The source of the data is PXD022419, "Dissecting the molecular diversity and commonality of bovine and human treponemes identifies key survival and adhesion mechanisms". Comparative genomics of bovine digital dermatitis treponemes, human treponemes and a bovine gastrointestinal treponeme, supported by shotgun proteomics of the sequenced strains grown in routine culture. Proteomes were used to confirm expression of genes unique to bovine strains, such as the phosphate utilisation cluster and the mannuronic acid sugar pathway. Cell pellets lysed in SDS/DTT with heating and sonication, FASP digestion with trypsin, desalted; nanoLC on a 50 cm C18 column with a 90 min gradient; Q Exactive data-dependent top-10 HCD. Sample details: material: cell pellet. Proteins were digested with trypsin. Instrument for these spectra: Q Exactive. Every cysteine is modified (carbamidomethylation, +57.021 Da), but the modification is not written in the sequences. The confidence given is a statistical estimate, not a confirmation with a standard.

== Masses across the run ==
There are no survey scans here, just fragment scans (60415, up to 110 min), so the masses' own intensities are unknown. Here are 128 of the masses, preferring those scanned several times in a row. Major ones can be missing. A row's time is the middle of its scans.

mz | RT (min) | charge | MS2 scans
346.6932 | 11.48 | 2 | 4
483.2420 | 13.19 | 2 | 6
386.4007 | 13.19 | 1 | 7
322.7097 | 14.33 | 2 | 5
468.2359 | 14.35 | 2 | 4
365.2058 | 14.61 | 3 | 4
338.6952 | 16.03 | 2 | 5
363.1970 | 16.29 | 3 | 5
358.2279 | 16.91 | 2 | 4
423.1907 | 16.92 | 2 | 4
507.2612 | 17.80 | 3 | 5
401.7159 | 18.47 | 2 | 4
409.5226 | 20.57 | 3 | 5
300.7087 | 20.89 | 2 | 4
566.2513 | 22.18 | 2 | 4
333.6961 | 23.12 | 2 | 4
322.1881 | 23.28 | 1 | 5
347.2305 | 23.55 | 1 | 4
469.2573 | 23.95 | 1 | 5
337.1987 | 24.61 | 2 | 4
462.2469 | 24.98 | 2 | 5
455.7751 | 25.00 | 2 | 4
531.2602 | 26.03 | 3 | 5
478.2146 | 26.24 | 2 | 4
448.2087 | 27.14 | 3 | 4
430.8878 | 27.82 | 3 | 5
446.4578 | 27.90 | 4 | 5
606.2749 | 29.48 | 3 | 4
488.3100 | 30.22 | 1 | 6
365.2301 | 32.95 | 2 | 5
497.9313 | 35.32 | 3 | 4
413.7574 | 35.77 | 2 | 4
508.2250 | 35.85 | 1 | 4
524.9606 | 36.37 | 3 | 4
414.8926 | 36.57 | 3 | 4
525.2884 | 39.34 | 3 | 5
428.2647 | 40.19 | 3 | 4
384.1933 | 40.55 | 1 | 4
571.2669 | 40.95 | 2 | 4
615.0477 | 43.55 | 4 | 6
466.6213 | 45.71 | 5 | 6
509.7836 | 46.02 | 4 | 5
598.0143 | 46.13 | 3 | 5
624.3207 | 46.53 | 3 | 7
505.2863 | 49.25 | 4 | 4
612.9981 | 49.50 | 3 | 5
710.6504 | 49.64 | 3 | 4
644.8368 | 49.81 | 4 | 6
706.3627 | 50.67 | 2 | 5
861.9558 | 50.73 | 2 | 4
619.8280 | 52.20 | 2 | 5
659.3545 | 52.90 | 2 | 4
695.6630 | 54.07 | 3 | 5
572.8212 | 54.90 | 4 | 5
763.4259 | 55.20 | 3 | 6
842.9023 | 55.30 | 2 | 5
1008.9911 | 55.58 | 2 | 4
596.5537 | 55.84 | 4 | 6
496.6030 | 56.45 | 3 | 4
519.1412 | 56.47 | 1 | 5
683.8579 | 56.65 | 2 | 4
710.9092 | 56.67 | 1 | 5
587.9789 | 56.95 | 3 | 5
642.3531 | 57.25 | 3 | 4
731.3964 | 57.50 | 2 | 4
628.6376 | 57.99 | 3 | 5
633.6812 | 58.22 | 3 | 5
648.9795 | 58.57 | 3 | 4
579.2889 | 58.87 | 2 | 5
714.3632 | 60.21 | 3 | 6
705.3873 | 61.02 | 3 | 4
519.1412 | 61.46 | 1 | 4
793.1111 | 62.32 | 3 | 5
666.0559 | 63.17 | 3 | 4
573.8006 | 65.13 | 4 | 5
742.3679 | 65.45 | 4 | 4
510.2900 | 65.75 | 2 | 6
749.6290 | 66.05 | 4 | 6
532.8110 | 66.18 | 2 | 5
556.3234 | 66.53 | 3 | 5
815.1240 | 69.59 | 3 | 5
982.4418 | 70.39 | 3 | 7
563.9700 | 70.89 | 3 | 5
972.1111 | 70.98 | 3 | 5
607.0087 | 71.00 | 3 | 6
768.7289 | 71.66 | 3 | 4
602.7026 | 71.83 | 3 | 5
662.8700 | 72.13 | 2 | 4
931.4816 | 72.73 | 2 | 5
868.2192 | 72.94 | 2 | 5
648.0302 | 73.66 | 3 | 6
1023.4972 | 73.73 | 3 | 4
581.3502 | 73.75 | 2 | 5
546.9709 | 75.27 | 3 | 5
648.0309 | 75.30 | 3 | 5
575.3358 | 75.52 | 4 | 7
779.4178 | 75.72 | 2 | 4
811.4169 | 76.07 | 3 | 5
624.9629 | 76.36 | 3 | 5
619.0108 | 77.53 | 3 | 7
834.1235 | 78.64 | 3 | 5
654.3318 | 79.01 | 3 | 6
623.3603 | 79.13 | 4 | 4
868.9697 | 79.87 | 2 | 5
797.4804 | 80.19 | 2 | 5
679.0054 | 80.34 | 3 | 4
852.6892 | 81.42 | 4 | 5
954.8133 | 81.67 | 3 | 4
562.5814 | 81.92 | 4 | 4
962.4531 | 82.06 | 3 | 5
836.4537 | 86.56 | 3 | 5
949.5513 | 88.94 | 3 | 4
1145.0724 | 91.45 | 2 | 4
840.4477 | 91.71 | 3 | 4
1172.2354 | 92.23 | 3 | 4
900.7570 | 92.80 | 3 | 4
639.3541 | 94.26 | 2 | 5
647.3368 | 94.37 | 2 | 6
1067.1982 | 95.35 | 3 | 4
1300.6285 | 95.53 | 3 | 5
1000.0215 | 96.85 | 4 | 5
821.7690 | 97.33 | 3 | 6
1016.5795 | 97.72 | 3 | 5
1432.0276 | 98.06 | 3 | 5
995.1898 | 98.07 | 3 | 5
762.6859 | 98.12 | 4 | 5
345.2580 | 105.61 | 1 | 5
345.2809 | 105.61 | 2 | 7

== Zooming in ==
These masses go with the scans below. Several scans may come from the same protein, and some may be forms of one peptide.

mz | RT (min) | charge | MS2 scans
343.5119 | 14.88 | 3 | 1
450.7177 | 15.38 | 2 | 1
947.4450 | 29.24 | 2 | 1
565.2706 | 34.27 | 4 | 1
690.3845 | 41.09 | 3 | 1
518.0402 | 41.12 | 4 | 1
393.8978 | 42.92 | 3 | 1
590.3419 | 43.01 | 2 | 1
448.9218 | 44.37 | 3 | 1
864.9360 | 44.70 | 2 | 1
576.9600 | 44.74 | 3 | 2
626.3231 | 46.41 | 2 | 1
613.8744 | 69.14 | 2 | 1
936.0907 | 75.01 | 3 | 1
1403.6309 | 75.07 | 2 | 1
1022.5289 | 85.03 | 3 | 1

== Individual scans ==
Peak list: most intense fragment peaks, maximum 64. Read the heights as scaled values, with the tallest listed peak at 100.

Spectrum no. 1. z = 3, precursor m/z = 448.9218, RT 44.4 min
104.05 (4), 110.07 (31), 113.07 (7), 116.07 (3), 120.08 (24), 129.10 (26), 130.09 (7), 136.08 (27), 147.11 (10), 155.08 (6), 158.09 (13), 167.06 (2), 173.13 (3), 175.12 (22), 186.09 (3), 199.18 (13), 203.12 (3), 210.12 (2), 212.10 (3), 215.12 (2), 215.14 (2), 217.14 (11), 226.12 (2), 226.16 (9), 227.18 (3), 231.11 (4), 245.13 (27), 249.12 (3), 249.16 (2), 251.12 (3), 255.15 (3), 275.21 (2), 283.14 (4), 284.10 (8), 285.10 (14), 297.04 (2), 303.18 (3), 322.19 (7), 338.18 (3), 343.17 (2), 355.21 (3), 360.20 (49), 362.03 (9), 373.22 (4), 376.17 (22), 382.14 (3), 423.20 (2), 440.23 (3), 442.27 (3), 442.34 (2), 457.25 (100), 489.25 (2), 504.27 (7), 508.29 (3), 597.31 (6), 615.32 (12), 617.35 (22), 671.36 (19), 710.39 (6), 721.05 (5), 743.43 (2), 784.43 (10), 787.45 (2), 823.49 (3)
Putative peptide: KPFMILGTPGGAR, probability 0.99
Annotated peaks: 104.05 = M immonium, 120.08 = F immonium, 155.08 = PG internal, 158.09 = y1-NH3, 175.12 = y1, 186.09 = GGA internal, 199.18 = IL-CO internal, 212.10 = PGG internal, 217.14 = PF-CO internal, 226.16 = b2, 227.18 = IL internal, 245.13 = PF internal, 283.14 = PGGA internal, 303.18 = y3, 343.17 = y4-NH3, 355.21 = b3-H2O, 360.20 = y4, 373.22 = b3, 376.17 = PFM internal, 440.23 = y5-NH3, 457.25 = y5, 489.25 = PFMI internal, 504.27 = b4, 597.31 = y7-H2O, 615.32 = y7, 617.35 = b5, 710.39 = y8-H2O, 787.45 = b7, 823.49 = y9-H2O

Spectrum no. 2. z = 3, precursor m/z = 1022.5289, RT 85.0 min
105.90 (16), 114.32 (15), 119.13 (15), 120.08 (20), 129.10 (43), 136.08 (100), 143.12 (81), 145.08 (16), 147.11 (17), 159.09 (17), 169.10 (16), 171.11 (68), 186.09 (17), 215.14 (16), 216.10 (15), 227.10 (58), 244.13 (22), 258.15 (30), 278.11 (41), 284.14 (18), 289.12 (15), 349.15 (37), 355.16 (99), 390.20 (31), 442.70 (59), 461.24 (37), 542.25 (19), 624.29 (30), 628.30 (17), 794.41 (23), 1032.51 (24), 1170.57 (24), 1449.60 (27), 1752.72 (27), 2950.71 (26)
Putative peptide: no confident match

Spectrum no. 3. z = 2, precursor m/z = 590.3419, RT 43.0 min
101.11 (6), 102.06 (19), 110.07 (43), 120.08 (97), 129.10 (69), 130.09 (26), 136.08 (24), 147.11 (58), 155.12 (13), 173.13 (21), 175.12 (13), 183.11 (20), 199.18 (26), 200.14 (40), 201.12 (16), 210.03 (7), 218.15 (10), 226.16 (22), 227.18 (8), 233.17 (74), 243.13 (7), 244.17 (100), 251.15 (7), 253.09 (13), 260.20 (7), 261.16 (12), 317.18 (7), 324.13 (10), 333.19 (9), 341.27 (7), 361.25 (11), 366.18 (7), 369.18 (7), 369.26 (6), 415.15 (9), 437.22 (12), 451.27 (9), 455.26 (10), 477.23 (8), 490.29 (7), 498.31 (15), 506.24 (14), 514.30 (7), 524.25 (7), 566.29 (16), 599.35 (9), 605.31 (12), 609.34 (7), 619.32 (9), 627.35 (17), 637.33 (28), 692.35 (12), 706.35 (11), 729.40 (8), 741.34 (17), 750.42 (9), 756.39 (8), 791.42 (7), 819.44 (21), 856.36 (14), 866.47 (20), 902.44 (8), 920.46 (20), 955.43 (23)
Putative peptide: LSLHDAISVPK, probability 0.99
Annotated peaks: 101.11 = K immonium, 110.07 = H immonium, 129.10 = y1-H2O, 130.09 = y1-NH3, 147.11 = y1, 173.13 = a2, 183.11 = b2-H2O, 201.12 = b2, 226.16 = y2-H2O, 244.17 = y2, 324.13 = HDA internal, 366.18 = LHD internal, 451.27 = b4, 490.29 = y9++, 566.29 = b5, 609.34 = a6, 619.32 = b6-H2O, 637.33 = b6, 750.42 = b7, 819.44 = b8-H2O, 866.47 = y8
Probably co-isolated: IIVDTYGGMGR/2 at m/z 591.31, with 175.12 = y1, 227.18 = b2, 477.23 = y5, 741.34 = y7, 856.36 = y8, 955.43 = y9

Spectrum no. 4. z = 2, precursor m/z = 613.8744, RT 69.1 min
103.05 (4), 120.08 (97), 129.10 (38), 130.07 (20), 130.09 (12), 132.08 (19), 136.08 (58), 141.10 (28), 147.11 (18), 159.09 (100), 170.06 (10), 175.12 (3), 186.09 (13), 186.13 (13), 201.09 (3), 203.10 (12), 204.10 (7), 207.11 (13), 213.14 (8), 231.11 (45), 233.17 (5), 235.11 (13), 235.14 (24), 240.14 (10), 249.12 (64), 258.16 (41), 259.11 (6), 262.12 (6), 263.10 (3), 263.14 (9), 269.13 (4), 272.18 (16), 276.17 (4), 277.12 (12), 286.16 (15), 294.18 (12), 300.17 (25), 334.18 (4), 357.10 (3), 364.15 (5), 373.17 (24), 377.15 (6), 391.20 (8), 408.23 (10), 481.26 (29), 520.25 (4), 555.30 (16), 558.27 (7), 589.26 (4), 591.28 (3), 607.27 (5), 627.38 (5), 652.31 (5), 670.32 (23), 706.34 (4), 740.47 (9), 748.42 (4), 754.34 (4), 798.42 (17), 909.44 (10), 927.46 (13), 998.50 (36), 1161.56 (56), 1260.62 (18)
Putative peptide: not identified
Part of the spectrum fits: EFLWVYAEKDFNFK/3 at m/z 612.64, with 147.11 = y1, 277.12 = b2, 294.18 = y2, 408.23 = y3, 555.30 = y4, 670.32 = y5, 798.42 = y6, 998.50 = y8, 1161.56 = y9, 1260.62 = y10

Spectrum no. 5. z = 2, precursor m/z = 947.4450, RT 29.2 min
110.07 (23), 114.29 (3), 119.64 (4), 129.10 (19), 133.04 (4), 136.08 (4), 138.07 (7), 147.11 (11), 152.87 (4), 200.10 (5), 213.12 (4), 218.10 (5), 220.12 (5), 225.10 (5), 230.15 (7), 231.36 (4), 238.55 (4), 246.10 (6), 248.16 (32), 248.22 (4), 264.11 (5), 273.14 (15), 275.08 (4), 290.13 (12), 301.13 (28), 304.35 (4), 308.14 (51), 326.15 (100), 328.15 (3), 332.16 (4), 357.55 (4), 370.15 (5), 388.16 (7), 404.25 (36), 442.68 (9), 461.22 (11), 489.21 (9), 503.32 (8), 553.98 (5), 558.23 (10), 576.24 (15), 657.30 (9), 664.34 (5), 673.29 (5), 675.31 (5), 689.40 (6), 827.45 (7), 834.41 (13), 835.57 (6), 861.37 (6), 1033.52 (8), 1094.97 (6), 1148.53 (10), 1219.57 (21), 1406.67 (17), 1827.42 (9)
Putative peptide: TSHYSVADAQGNCVGVTK, probability 0.99
Annotated peaks: 129.10 = y1-H2O, 133.04 = C(cam) immonium, 136.08 = Y immonium, 147.11 = y1, 200.10 = AQ internal, 225.10 = SH internal, 230.15 = y2-H2O, 248.16 = y2, 273.14 = HY-CO internal, 275.08 = NC internal, 301.13 = HY internal, 308.14 = b3-H2O, 326.15 = b3, 370.15 = SHY-H2O internal, 388.16 = SHY internal, 404.25 = y4, 461.22 = a4, 489.21 = b4, 503.32 = y5, 558.23 = b5-H2O, 576.24 = b5, 657.30 = b6-H2O, 675.31 = b6, 834.41 = y8, 861.37 = b8, 1033.52 = y10, 1148.53 = y11, 1219.57 = y12

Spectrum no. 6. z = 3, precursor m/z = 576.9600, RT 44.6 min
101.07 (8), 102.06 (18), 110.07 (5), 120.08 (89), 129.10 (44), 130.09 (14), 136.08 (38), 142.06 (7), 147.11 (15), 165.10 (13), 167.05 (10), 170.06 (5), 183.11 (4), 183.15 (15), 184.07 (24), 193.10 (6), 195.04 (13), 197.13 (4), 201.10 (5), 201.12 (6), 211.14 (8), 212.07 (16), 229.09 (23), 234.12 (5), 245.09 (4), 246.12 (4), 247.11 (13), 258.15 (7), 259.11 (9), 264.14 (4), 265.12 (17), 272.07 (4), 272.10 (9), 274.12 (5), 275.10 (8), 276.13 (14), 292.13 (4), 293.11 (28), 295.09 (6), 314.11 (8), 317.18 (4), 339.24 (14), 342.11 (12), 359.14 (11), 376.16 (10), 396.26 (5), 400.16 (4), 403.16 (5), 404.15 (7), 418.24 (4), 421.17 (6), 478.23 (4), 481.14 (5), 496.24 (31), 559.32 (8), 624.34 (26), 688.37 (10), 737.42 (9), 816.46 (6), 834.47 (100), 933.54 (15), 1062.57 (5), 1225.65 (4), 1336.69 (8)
Putative peptide: NNFQYEVPLKGYEK, probability 0.99
Annotated peaks: 101.07 = Q immonium, 102.06 = E immonium, 120.08 = F immonium, 129.10 = y1-H2O, 130.09 = y1-NH3, 136.08 = Y immonium, 147.11 = y1, 183.15 = PL-CO internal, 197.13 = VP internal, 201.10 = a2, 211.14 = PL internal, 212.07 = b2-NH3, 229.09 = b2, 258.15 = y2-H2O, 264.14 = QY-CO internal, 265.12 = YE-CO internal, 275.10 = YE-H2O internal, 292.13 = QY internal, 293.11 = YE internal, 339.24 = PLK internal, 359.14 = b3-NH3, 376.16 = b3, 396.26 = PLKG internal, 403.16 = QYE-H2O internal, 421.17 = QYE internal, 478.23 = y4-H2O, 496.24 = y4, 559.32 = PLKGY internal, 624.34 = y5, 688.37 = PLKGYE internal, 737.42 = y6, 816.46 = y7-H2O, 834.47 = y7, 933.54 = y8, 1062.57 = y9, 1225.65 = y10, 1336.69 = y11-NH3

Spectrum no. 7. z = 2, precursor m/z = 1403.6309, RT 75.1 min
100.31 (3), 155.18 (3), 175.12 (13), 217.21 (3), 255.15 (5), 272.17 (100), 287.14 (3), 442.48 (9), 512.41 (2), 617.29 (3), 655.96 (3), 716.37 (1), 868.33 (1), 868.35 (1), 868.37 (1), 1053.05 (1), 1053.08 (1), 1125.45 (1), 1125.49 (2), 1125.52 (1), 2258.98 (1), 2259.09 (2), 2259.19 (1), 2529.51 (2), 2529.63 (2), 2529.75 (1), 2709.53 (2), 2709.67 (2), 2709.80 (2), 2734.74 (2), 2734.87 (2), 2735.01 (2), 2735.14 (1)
Putative peptide: ASTAASGAVQAIMFMEDGSIYGTCDPR, probability 0.60
Annotated peaks: 175.12 = y1, 255.15 = y2-NH3, 272.17 = y2, 287.14 = AASG internal, 617.29 = b8, 716.37 = b9, 868.37 = y7, 1125.49 = y10

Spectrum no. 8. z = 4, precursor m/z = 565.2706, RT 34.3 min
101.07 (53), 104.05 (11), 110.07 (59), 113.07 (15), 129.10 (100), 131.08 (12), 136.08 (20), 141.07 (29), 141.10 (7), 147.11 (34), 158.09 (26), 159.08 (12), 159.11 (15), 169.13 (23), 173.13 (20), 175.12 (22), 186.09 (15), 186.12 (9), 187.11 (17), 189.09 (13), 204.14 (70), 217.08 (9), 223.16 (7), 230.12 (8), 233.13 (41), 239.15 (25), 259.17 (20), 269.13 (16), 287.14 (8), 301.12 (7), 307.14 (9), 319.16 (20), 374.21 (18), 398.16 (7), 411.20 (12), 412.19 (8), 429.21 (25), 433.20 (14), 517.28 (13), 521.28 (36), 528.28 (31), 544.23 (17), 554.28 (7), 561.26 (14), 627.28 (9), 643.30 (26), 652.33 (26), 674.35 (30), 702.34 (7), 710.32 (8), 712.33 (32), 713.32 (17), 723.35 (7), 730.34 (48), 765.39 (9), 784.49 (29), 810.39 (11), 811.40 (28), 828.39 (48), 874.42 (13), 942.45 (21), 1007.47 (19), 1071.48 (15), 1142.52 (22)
Putative peptide: KNADVDSVGTQADM(+15.99)HLQNNGK, probability 0.90
Annotated peaks: 101.07 = Q immonium, 104.05 = M immonium, 110.07 = H immonium, 113.07 = b2-H2O++, 129.10 = y1-H2O, 147.11 = y1, 186.12 = y2-H2O, 187.11 = y2-NH3, 204.14 = y2, 269.13 = GTQ-H2O internal, 287.14 = GTQ internal, 301.12 = NAD internal, 411.20 = b4-H2O, 412.19 = b4-NH3, 429.21 = b4, 528.28 = b5, 627.28 = y11-H2O++, 643.30 = b6, 712.33 = b7-H2O, 713.32 = b7-NH3, 730.34 = b7, 811.40 = b8-H2O
Probably co-isolated: M(+15.99)IINHNM(+15.99)SAMFAQR/3 at m/z 565.93, with 175.12 = y1, 374.21 = b3, 521.28 = y4, 652.33 = y5, 1071.48 = y9

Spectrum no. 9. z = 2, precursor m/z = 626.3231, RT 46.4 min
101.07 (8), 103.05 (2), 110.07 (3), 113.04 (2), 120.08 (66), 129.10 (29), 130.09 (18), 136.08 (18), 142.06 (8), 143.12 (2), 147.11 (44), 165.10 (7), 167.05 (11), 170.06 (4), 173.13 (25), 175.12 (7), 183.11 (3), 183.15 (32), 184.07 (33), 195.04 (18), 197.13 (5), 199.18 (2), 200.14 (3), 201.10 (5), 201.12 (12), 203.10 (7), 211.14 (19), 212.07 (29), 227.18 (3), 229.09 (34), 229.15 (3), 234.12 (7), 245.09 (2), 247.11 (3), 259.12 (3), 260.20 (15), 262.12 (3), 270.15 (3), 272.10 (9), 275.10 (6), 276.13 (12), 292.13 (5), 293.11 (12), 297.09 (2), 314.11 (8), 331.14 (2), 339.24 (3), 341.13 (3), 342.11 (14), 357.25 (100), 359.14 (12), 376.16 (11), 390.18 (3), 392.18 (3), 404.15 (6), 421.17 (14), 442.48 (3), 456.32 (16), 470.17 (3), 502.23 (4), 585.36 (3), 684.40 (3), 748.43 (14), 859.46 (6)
Compared with scan 6, this peptide measures about 477.23 Da lighter. The peaks in common include that scan's b2, b3 and y1. Shifted by that mass: that scan's y6 to 260.20 (y2 here), y7 to 357.25 (y3 here), y8 to 456.32 (y4 here), y9 to 585.36 (y5 here), y10 to 748.43 (y6 here).
Putative peptide: NNFQYEVPLK, probability 0.99
Annotated peaks: 101.07 = Q immonium, 120.08 = F immonium, 129.10 = y1-H2O, 130.09 = y1-NH3, 136.08 = Y immonium, 147.11 = y1, 183.15 = PL-CO internal, 197.13 = VP internal, 201.10 = a2, 211.14 = PL internal, 212.07 = b2-NH3, 229.09 = b2, 234.12 = NF-CO internal, 260.20 = y2, 262.12 = NF internal, 275.10 = YE-H2O internal, 276.13 = FQ internal, 292.13 = QY internal, 293.11 = YE internal, 339.24 = y3-H2O, 357.25 = y3, 359.14 = b3-NH3, 376.16 = b3, 390.18 = NFQ internal, 392.18 = YEV internal, 421.17 = QYE internal, 456.32 = y4, 585.36 = y5, 748.43 = y6, 859.46 = y7-NH3

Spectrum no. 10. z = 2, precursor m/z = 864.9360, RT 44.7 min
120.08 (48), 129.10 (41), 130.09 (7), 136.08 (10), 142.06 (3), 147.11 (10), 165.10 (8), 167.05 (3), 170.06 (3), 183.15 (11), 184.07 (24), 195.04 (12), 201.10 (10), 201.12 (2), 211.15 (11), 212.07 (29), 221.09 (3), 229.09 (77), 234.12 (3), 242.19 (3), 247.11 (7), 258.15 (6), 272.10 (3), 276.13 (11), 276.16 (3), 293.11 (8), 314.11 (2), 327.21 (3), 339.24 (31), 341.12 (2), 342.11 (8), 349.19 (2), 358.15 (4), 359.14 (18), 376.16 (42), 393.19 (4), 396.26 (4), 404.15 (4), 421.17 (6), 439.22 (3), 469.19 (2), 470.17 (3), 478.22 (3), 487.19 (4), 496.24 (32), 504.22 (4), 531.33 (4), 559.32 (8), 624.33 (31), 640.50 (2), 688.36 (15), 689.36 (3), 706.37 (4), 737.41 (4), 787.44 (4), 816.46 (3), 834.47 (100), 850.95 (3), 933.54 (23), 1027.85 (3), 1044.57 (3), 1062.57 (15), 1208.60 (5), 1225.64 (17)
The same neutral mass as scan 6, at another charge and at about the same time. Shared peaks include that scan's y1, y4, y5, y6, y7, y8, y9 and y10.
Putative peptide: NNFQYEVPLKGYEK, probability 0.99
Annotated peaks: 120.08 = F immonium, 129.10 = y1-H2O, 130.09 = y1-NH3, 136.08 = Y immonium, 147.11 = y1, 183.15 = PL-CO internal, 201.10 = a2, 211.15 = PL internal, 212.07 = b2-NH3, 221.09 = GY internal, 229.09 = b2, 242.19 = LK internal, 258.15 = y2-H2O, 276.16 = y2, 293.11 = YE internal, 339.24 = PLK internal, 349.19 = KGY internal, 358.15 = b3-H2O, 359.14 = b3-NH3, 376.16 = b3, 396.26 = PLKG internal, 421.17 = QYE internal, 439.22 = y3, 478.22 = y4-H2O, 487.19 = b4-NH3, 496.24 = y4, 504.22 = b4, 559.32 = PLKGY internal, 624.33 = y5, 688.36 = PLKGYE internal, 737.41 = y6, 816.46 = y7-H2O, 834.47 = y7, 933.54 = y8, 1044.57 = y9-H2O, 1062.57 = y9, 1225.64 = y10

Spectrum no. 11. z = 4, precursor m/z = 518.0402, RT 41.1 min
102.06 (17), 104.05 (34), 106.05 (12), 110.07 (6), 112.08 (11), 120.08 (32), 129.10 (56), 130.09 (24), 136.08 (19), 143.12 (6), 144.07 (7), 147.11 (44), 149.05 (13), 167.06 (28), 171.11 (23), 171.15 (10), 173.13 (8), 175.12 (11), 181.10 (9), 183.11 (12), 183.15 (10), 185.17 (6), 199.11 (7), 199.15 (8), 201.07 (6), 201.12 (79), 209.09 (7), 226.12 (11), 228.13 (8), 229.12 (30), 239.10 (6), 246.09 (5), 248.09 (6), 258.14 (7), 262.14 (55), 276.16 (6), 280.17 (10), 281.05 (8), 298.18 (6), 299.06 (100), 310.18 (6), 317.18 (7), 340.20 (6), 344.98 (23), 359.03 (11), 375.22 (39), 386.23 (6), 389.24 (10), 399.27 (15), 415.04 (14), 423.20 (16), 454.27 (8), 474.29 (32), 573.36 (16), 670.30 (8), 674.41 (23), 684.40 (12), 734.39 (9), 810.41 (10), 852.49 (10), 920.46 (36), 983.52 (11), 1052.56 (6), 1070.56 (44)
Putative peptide: VEPNKKPLSSMSPTVVLDK, probability 0.90
Annotated peaks: 102.06 = E immonium, 104.05 = M immonium, 129.10 = y1-H2O, 130.09 = y1-NH3, 147.11 = y1, 201.12 = a2, 229.12 = b2, 262.14 = y2, 298.18 = a3, 340.20 = PNK internal, 375.22 = y3, 386.23 = y7++, 474.29 = y4, 573.36 = y5, 674.41 = y6

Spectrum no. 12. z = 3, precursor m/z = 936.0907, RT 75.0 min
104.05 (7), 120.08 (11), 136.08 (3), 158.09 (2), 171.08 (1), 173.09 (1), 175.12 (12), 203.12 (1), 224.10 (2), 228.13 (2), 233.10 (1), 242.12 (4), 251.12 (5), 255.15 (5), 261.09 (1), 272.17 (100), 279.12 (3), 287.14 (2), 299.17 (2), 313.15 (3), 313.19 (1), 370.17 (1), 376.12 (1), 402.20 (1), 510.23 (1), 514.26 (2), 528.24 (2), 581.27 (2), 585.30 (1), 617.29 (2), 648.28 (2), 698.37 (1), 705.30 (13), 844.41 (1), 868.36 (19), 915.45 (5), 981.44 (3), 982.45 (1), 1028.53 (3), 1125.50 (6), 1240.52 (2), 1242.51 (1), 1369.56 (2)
Putative peptide: ASTAASGAVQAIMFMEDGSIYGTCDPR, probability 0.99
Annotated peaks: 104.05 = M immonium, 120.08 = F immonium, 136.08 = Y immonium, 158.09 = y1-NH3, 173.09 = TA internal, 175.12 = y1, 228.13 = VQ internal, 233.10 = ME-CO internal, 242.12 = b3-H2O, 251.12 = MF-CO internal, 255.15 = y2-NH3, 261.09 = ME internal, 272.17 = y2, 279.12 = MF internal, 287.14 = AASG internal, 299.17 = AVQ internal, 313.15 = b4-H2O, 313.19 = QAI internal, 370.17 = y3-NH3, 376.12 = MED internal, 402.20 = b5, 528.24 = b7-H2O, 617.29 = b8, 648.28 = y5, 705.30 = y6, 844.41 = b10, 868.36 = y7, 915.45 = b11, 981.44 = y8, 1028.53 = b12, 1125.50 = y10, 1240.52 = y11, 1369.56 = y12

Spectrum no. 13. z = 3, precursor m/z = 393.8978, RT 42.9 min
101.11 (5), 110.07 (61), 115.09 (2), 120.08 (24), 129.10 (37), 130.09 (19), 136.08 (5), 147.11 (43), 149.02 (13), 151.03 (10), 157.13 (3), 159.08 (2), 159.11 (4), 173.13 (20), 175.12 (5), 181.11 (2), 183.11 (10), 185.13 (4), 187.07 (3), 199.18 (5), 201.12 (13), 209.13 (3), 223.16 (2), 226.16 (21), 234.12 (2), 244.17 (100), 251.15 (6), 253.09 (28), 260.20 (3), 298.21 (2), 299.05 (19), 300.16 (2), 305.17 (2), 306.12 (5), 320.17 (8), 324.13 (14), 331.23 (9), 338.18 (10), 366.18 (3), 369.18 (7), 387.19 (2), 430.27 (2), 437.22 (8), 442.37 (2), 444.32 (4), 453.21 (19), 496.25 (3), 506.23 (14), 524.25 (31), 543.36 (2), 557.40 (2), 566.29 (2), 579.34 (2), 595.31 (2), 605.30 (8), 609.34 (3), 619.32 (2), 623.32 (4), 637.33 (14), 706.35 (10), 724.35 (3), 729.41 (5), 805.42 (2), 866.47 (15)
Same neutral mass as scan 3, in a different charge state and at about the same time. Recurring here: that scan's b2, b5, b6, y1, y2 and y8.
Putative peptide: LSLHDAISVPK, probability 0.99
Annotated peaks: 101.11 = K immonium, 110.07 = H immonium, 129.10 = y1-H2O, 130.09 = y1-NH3, 147.11 = y1, 157.13 = AI-CO internal, 159.08 = DA-CO internal, 173.13 = a2, 183.11 = b2-H2O, 185.13 = AI internal, 187.07 = DA internal, 201.12 = b2, 223.16 = LH-CO internal, 226.16 = y2-H2O, 244.17 = y2, 251.15 = LH internal, 253.09 = HD internal, 300.16 = DAI internal, 320.17 = SLH-H2O internal, 324.13 = HDA internal, 338.18 = SLH internal, 366.18 = LHD internal, 387.19 = DAIS internal, 430.27 = y4, 437.22 = LHDA internal, 453.21 = SLHD internal, 566.29 = b5, 609.34 = a6, 619.32 = b6-H2O, 637.33 = b6, 729.41 = y7, 866.47 = y8

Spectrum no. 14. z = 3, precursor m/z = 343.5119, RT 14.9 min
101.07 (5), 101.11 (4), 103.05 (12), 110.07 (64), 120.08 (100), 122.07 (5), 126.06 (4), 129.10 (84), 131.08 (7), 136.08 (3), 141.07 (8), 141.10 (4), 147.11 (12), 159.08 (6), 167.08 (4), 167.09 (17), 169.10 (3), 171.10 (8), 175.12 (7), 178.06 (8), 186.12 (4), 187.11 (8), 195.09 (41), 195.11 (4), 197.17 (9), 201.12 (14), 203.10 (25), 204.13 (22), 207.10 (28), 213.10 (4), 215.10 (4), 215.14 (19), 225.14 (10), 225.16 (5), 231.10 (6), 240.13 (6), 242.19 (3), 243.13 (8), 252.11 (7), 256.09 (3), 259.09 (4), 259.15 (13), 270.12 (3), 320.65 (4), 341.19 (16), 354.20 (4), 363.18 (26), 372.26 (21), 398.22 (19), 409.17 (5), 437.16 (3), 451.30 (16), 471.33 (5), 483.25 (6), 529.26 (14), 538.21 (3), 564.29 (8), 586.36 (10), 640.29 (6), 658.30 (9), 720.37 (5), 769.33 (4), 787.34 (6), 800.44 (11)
Putative peptide: KLEEMGHGK, probability 0.99
Annotated peaks: 101.11 = a1, 110.07 = H immonium, 129.10 = y1-H2O, 147.11 = y1, 171.10 = y3++, 186.12 = y2-H2O, 187.11 = y2-NH3, 204.13 = y2, 225.16 = b2-NH3, 242.19 = b2, 252.11 = GHG internal, 320.65 = y6-H2O++, 341.19 = y3, 354.20 = b3-NH3, 398.22 = y4, 483.25 = b4-NH3, 529.26 = y5, 640.29 = y6-H2O, 658.30 = y6, 769.33 = y7-H2O, 787.34 = y7

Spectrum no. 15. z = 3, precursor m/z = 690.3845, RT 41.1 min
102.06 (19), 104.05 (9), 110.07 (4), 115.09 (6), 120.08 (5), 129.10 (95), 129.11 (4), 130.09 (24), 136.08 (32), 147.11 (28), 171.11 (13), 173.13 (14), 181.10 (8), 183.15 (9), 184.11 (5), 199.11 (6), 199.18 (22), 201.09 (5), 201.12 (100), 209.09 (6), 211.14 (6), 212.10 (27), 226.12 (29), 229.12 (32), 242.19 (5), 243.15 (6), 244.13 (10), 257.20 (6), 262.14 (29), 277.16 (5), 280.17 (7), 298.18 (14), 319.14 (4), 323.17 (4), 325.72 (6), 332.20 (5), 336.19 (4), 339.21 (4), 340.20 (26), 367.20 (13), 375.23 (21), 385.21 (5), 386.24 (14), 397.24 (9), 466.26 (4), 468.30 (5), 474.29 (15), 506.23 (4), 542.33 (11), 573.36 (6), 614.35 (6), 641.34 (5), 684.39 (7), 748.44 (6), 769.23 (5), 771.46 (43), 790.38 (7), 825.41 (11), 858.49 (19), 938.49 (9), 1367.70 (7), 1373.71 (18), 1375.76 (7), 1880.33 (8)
Same neutral mass as scan 11, at another charge and at about the same time. The peaks in common include scan 11's b2, y1, y2, y3, y4, y5 and y7++.
Putative peptide: VEPNKKPLSSMSPTVVLDK, probability 0.99
Annotated peaks: 102.06 = E immonium, 104.05 = M immonium, 129.10 = y1-H2O, 130.09 = y1-NH3, 147.11 = y1, 171.11 = PT-CO internal, 181.10 = PT-H2O internal, 183.15 = PL-CO internal, 184.11 = PN-CO internal, 199.11 = PT internal, 201.12 = a2, 211.14 = PL internal, 212.10 = PN internal, 229.12 = b2, 243.15 = NK internal, 244.13 = y2-H2O, 257.20 = KK internal, 262.14 = y2, 298.18 = a3, 340.20 = PNK internal, 375.23 = y3, 385.21 = PLSS internal, 386.24 = y7++, 397.24 = PTVV internal, 468.30 = PNKK internal, 474.29 = y4, 573.36 = y5, 614.35 = y17+++, 771.46 = y7, 858.49 = y8

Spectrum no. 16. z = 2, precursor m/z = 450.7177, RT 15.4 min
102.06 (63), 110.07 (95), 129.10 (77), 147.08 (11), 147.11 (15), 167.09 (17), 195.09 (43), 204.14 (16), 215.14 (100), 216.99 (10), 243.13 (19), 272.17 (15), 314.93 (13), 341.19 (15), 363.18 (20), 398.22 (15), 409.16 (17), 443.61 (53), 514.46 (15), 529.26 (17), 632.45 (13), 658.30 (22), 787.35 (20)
Compared with scan 14, the neutral mass is about 128.09 Da lighter. The peaks in common include that scan's y1, y2, y3, y4, y5, y6 and y7.
Putative peptide: LEEMGHGK, probability 0.99
Annotated peaks: 102.06 = E immonium, 110.07 = H immonium, 129.10 = y1-H2O, 147.11 = y1, 167.09 = GH-CO internal, 195.09 = GH internal, 204.14 = y2, 215.14 = a2, 243.13 = b2, 341.19 = y3, 398.22 = y4, 529.26 = y5, 658.30 = y6, 787.35 = y7

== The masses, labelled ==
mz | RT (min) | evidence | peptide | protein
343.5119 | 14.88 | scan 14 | KLEEMGHGK | ggt
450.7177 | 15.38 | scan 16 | LEEMGHGK | ggt
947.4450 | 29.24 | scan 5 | TSHYSVADAQGNCVGVTK | ggt
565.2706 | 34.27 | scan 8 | KNADVDSVGTQADM(+15.99)HLQNNGK | a variant or close relative of Outer membrane lipoprotein-sorting protein (A0AAE6ITR9)
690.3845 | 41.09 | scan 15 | VEPNKKPLSSMSPTVVLDK | ggt
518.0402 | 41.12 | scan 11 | VEPNKKPLSSMSPTVVLDK | ggt
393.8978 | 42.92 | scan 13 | LSLHDAISVPK | ggt
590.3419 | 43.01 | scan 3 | LSLHDAISVPK | ggt
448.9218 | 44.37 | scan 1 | KPFMILGTPGGAR | ggt
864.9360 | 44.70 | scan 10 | NNFQYEVPLKGYEK | ggt
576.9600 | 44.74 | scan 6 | NNFQYEVPLKGYEK | ggt
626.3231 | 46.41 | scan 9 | NNFQYEVPLK | ggt
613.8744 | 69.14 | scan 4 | unassigned | -
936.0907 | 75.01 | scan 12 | ASTAASGAVQAIMFMEDGSIYGTCDPR | ggt
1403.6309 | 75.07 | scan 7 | ASTAASGAVQAIMFMEDGSIYGTCDPR (uncertain) | ggt, if the peptide is right
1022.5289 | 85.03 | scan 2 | unassigned | -

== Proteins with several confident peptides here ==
- Scans 1, 3, 5, 6, 9, 10, 11, 12, 13, 14, 15 and 16: 9 peptides of Glutathione hydrolase proenzyme (ggt, A0A0B7GPJ9, Treponema phagedenis). These scans cover residues 406-423, 459-477, 480-492, 509-519, 527-540 and 550-585 of its 593 residues. Scan 7 may belong here too.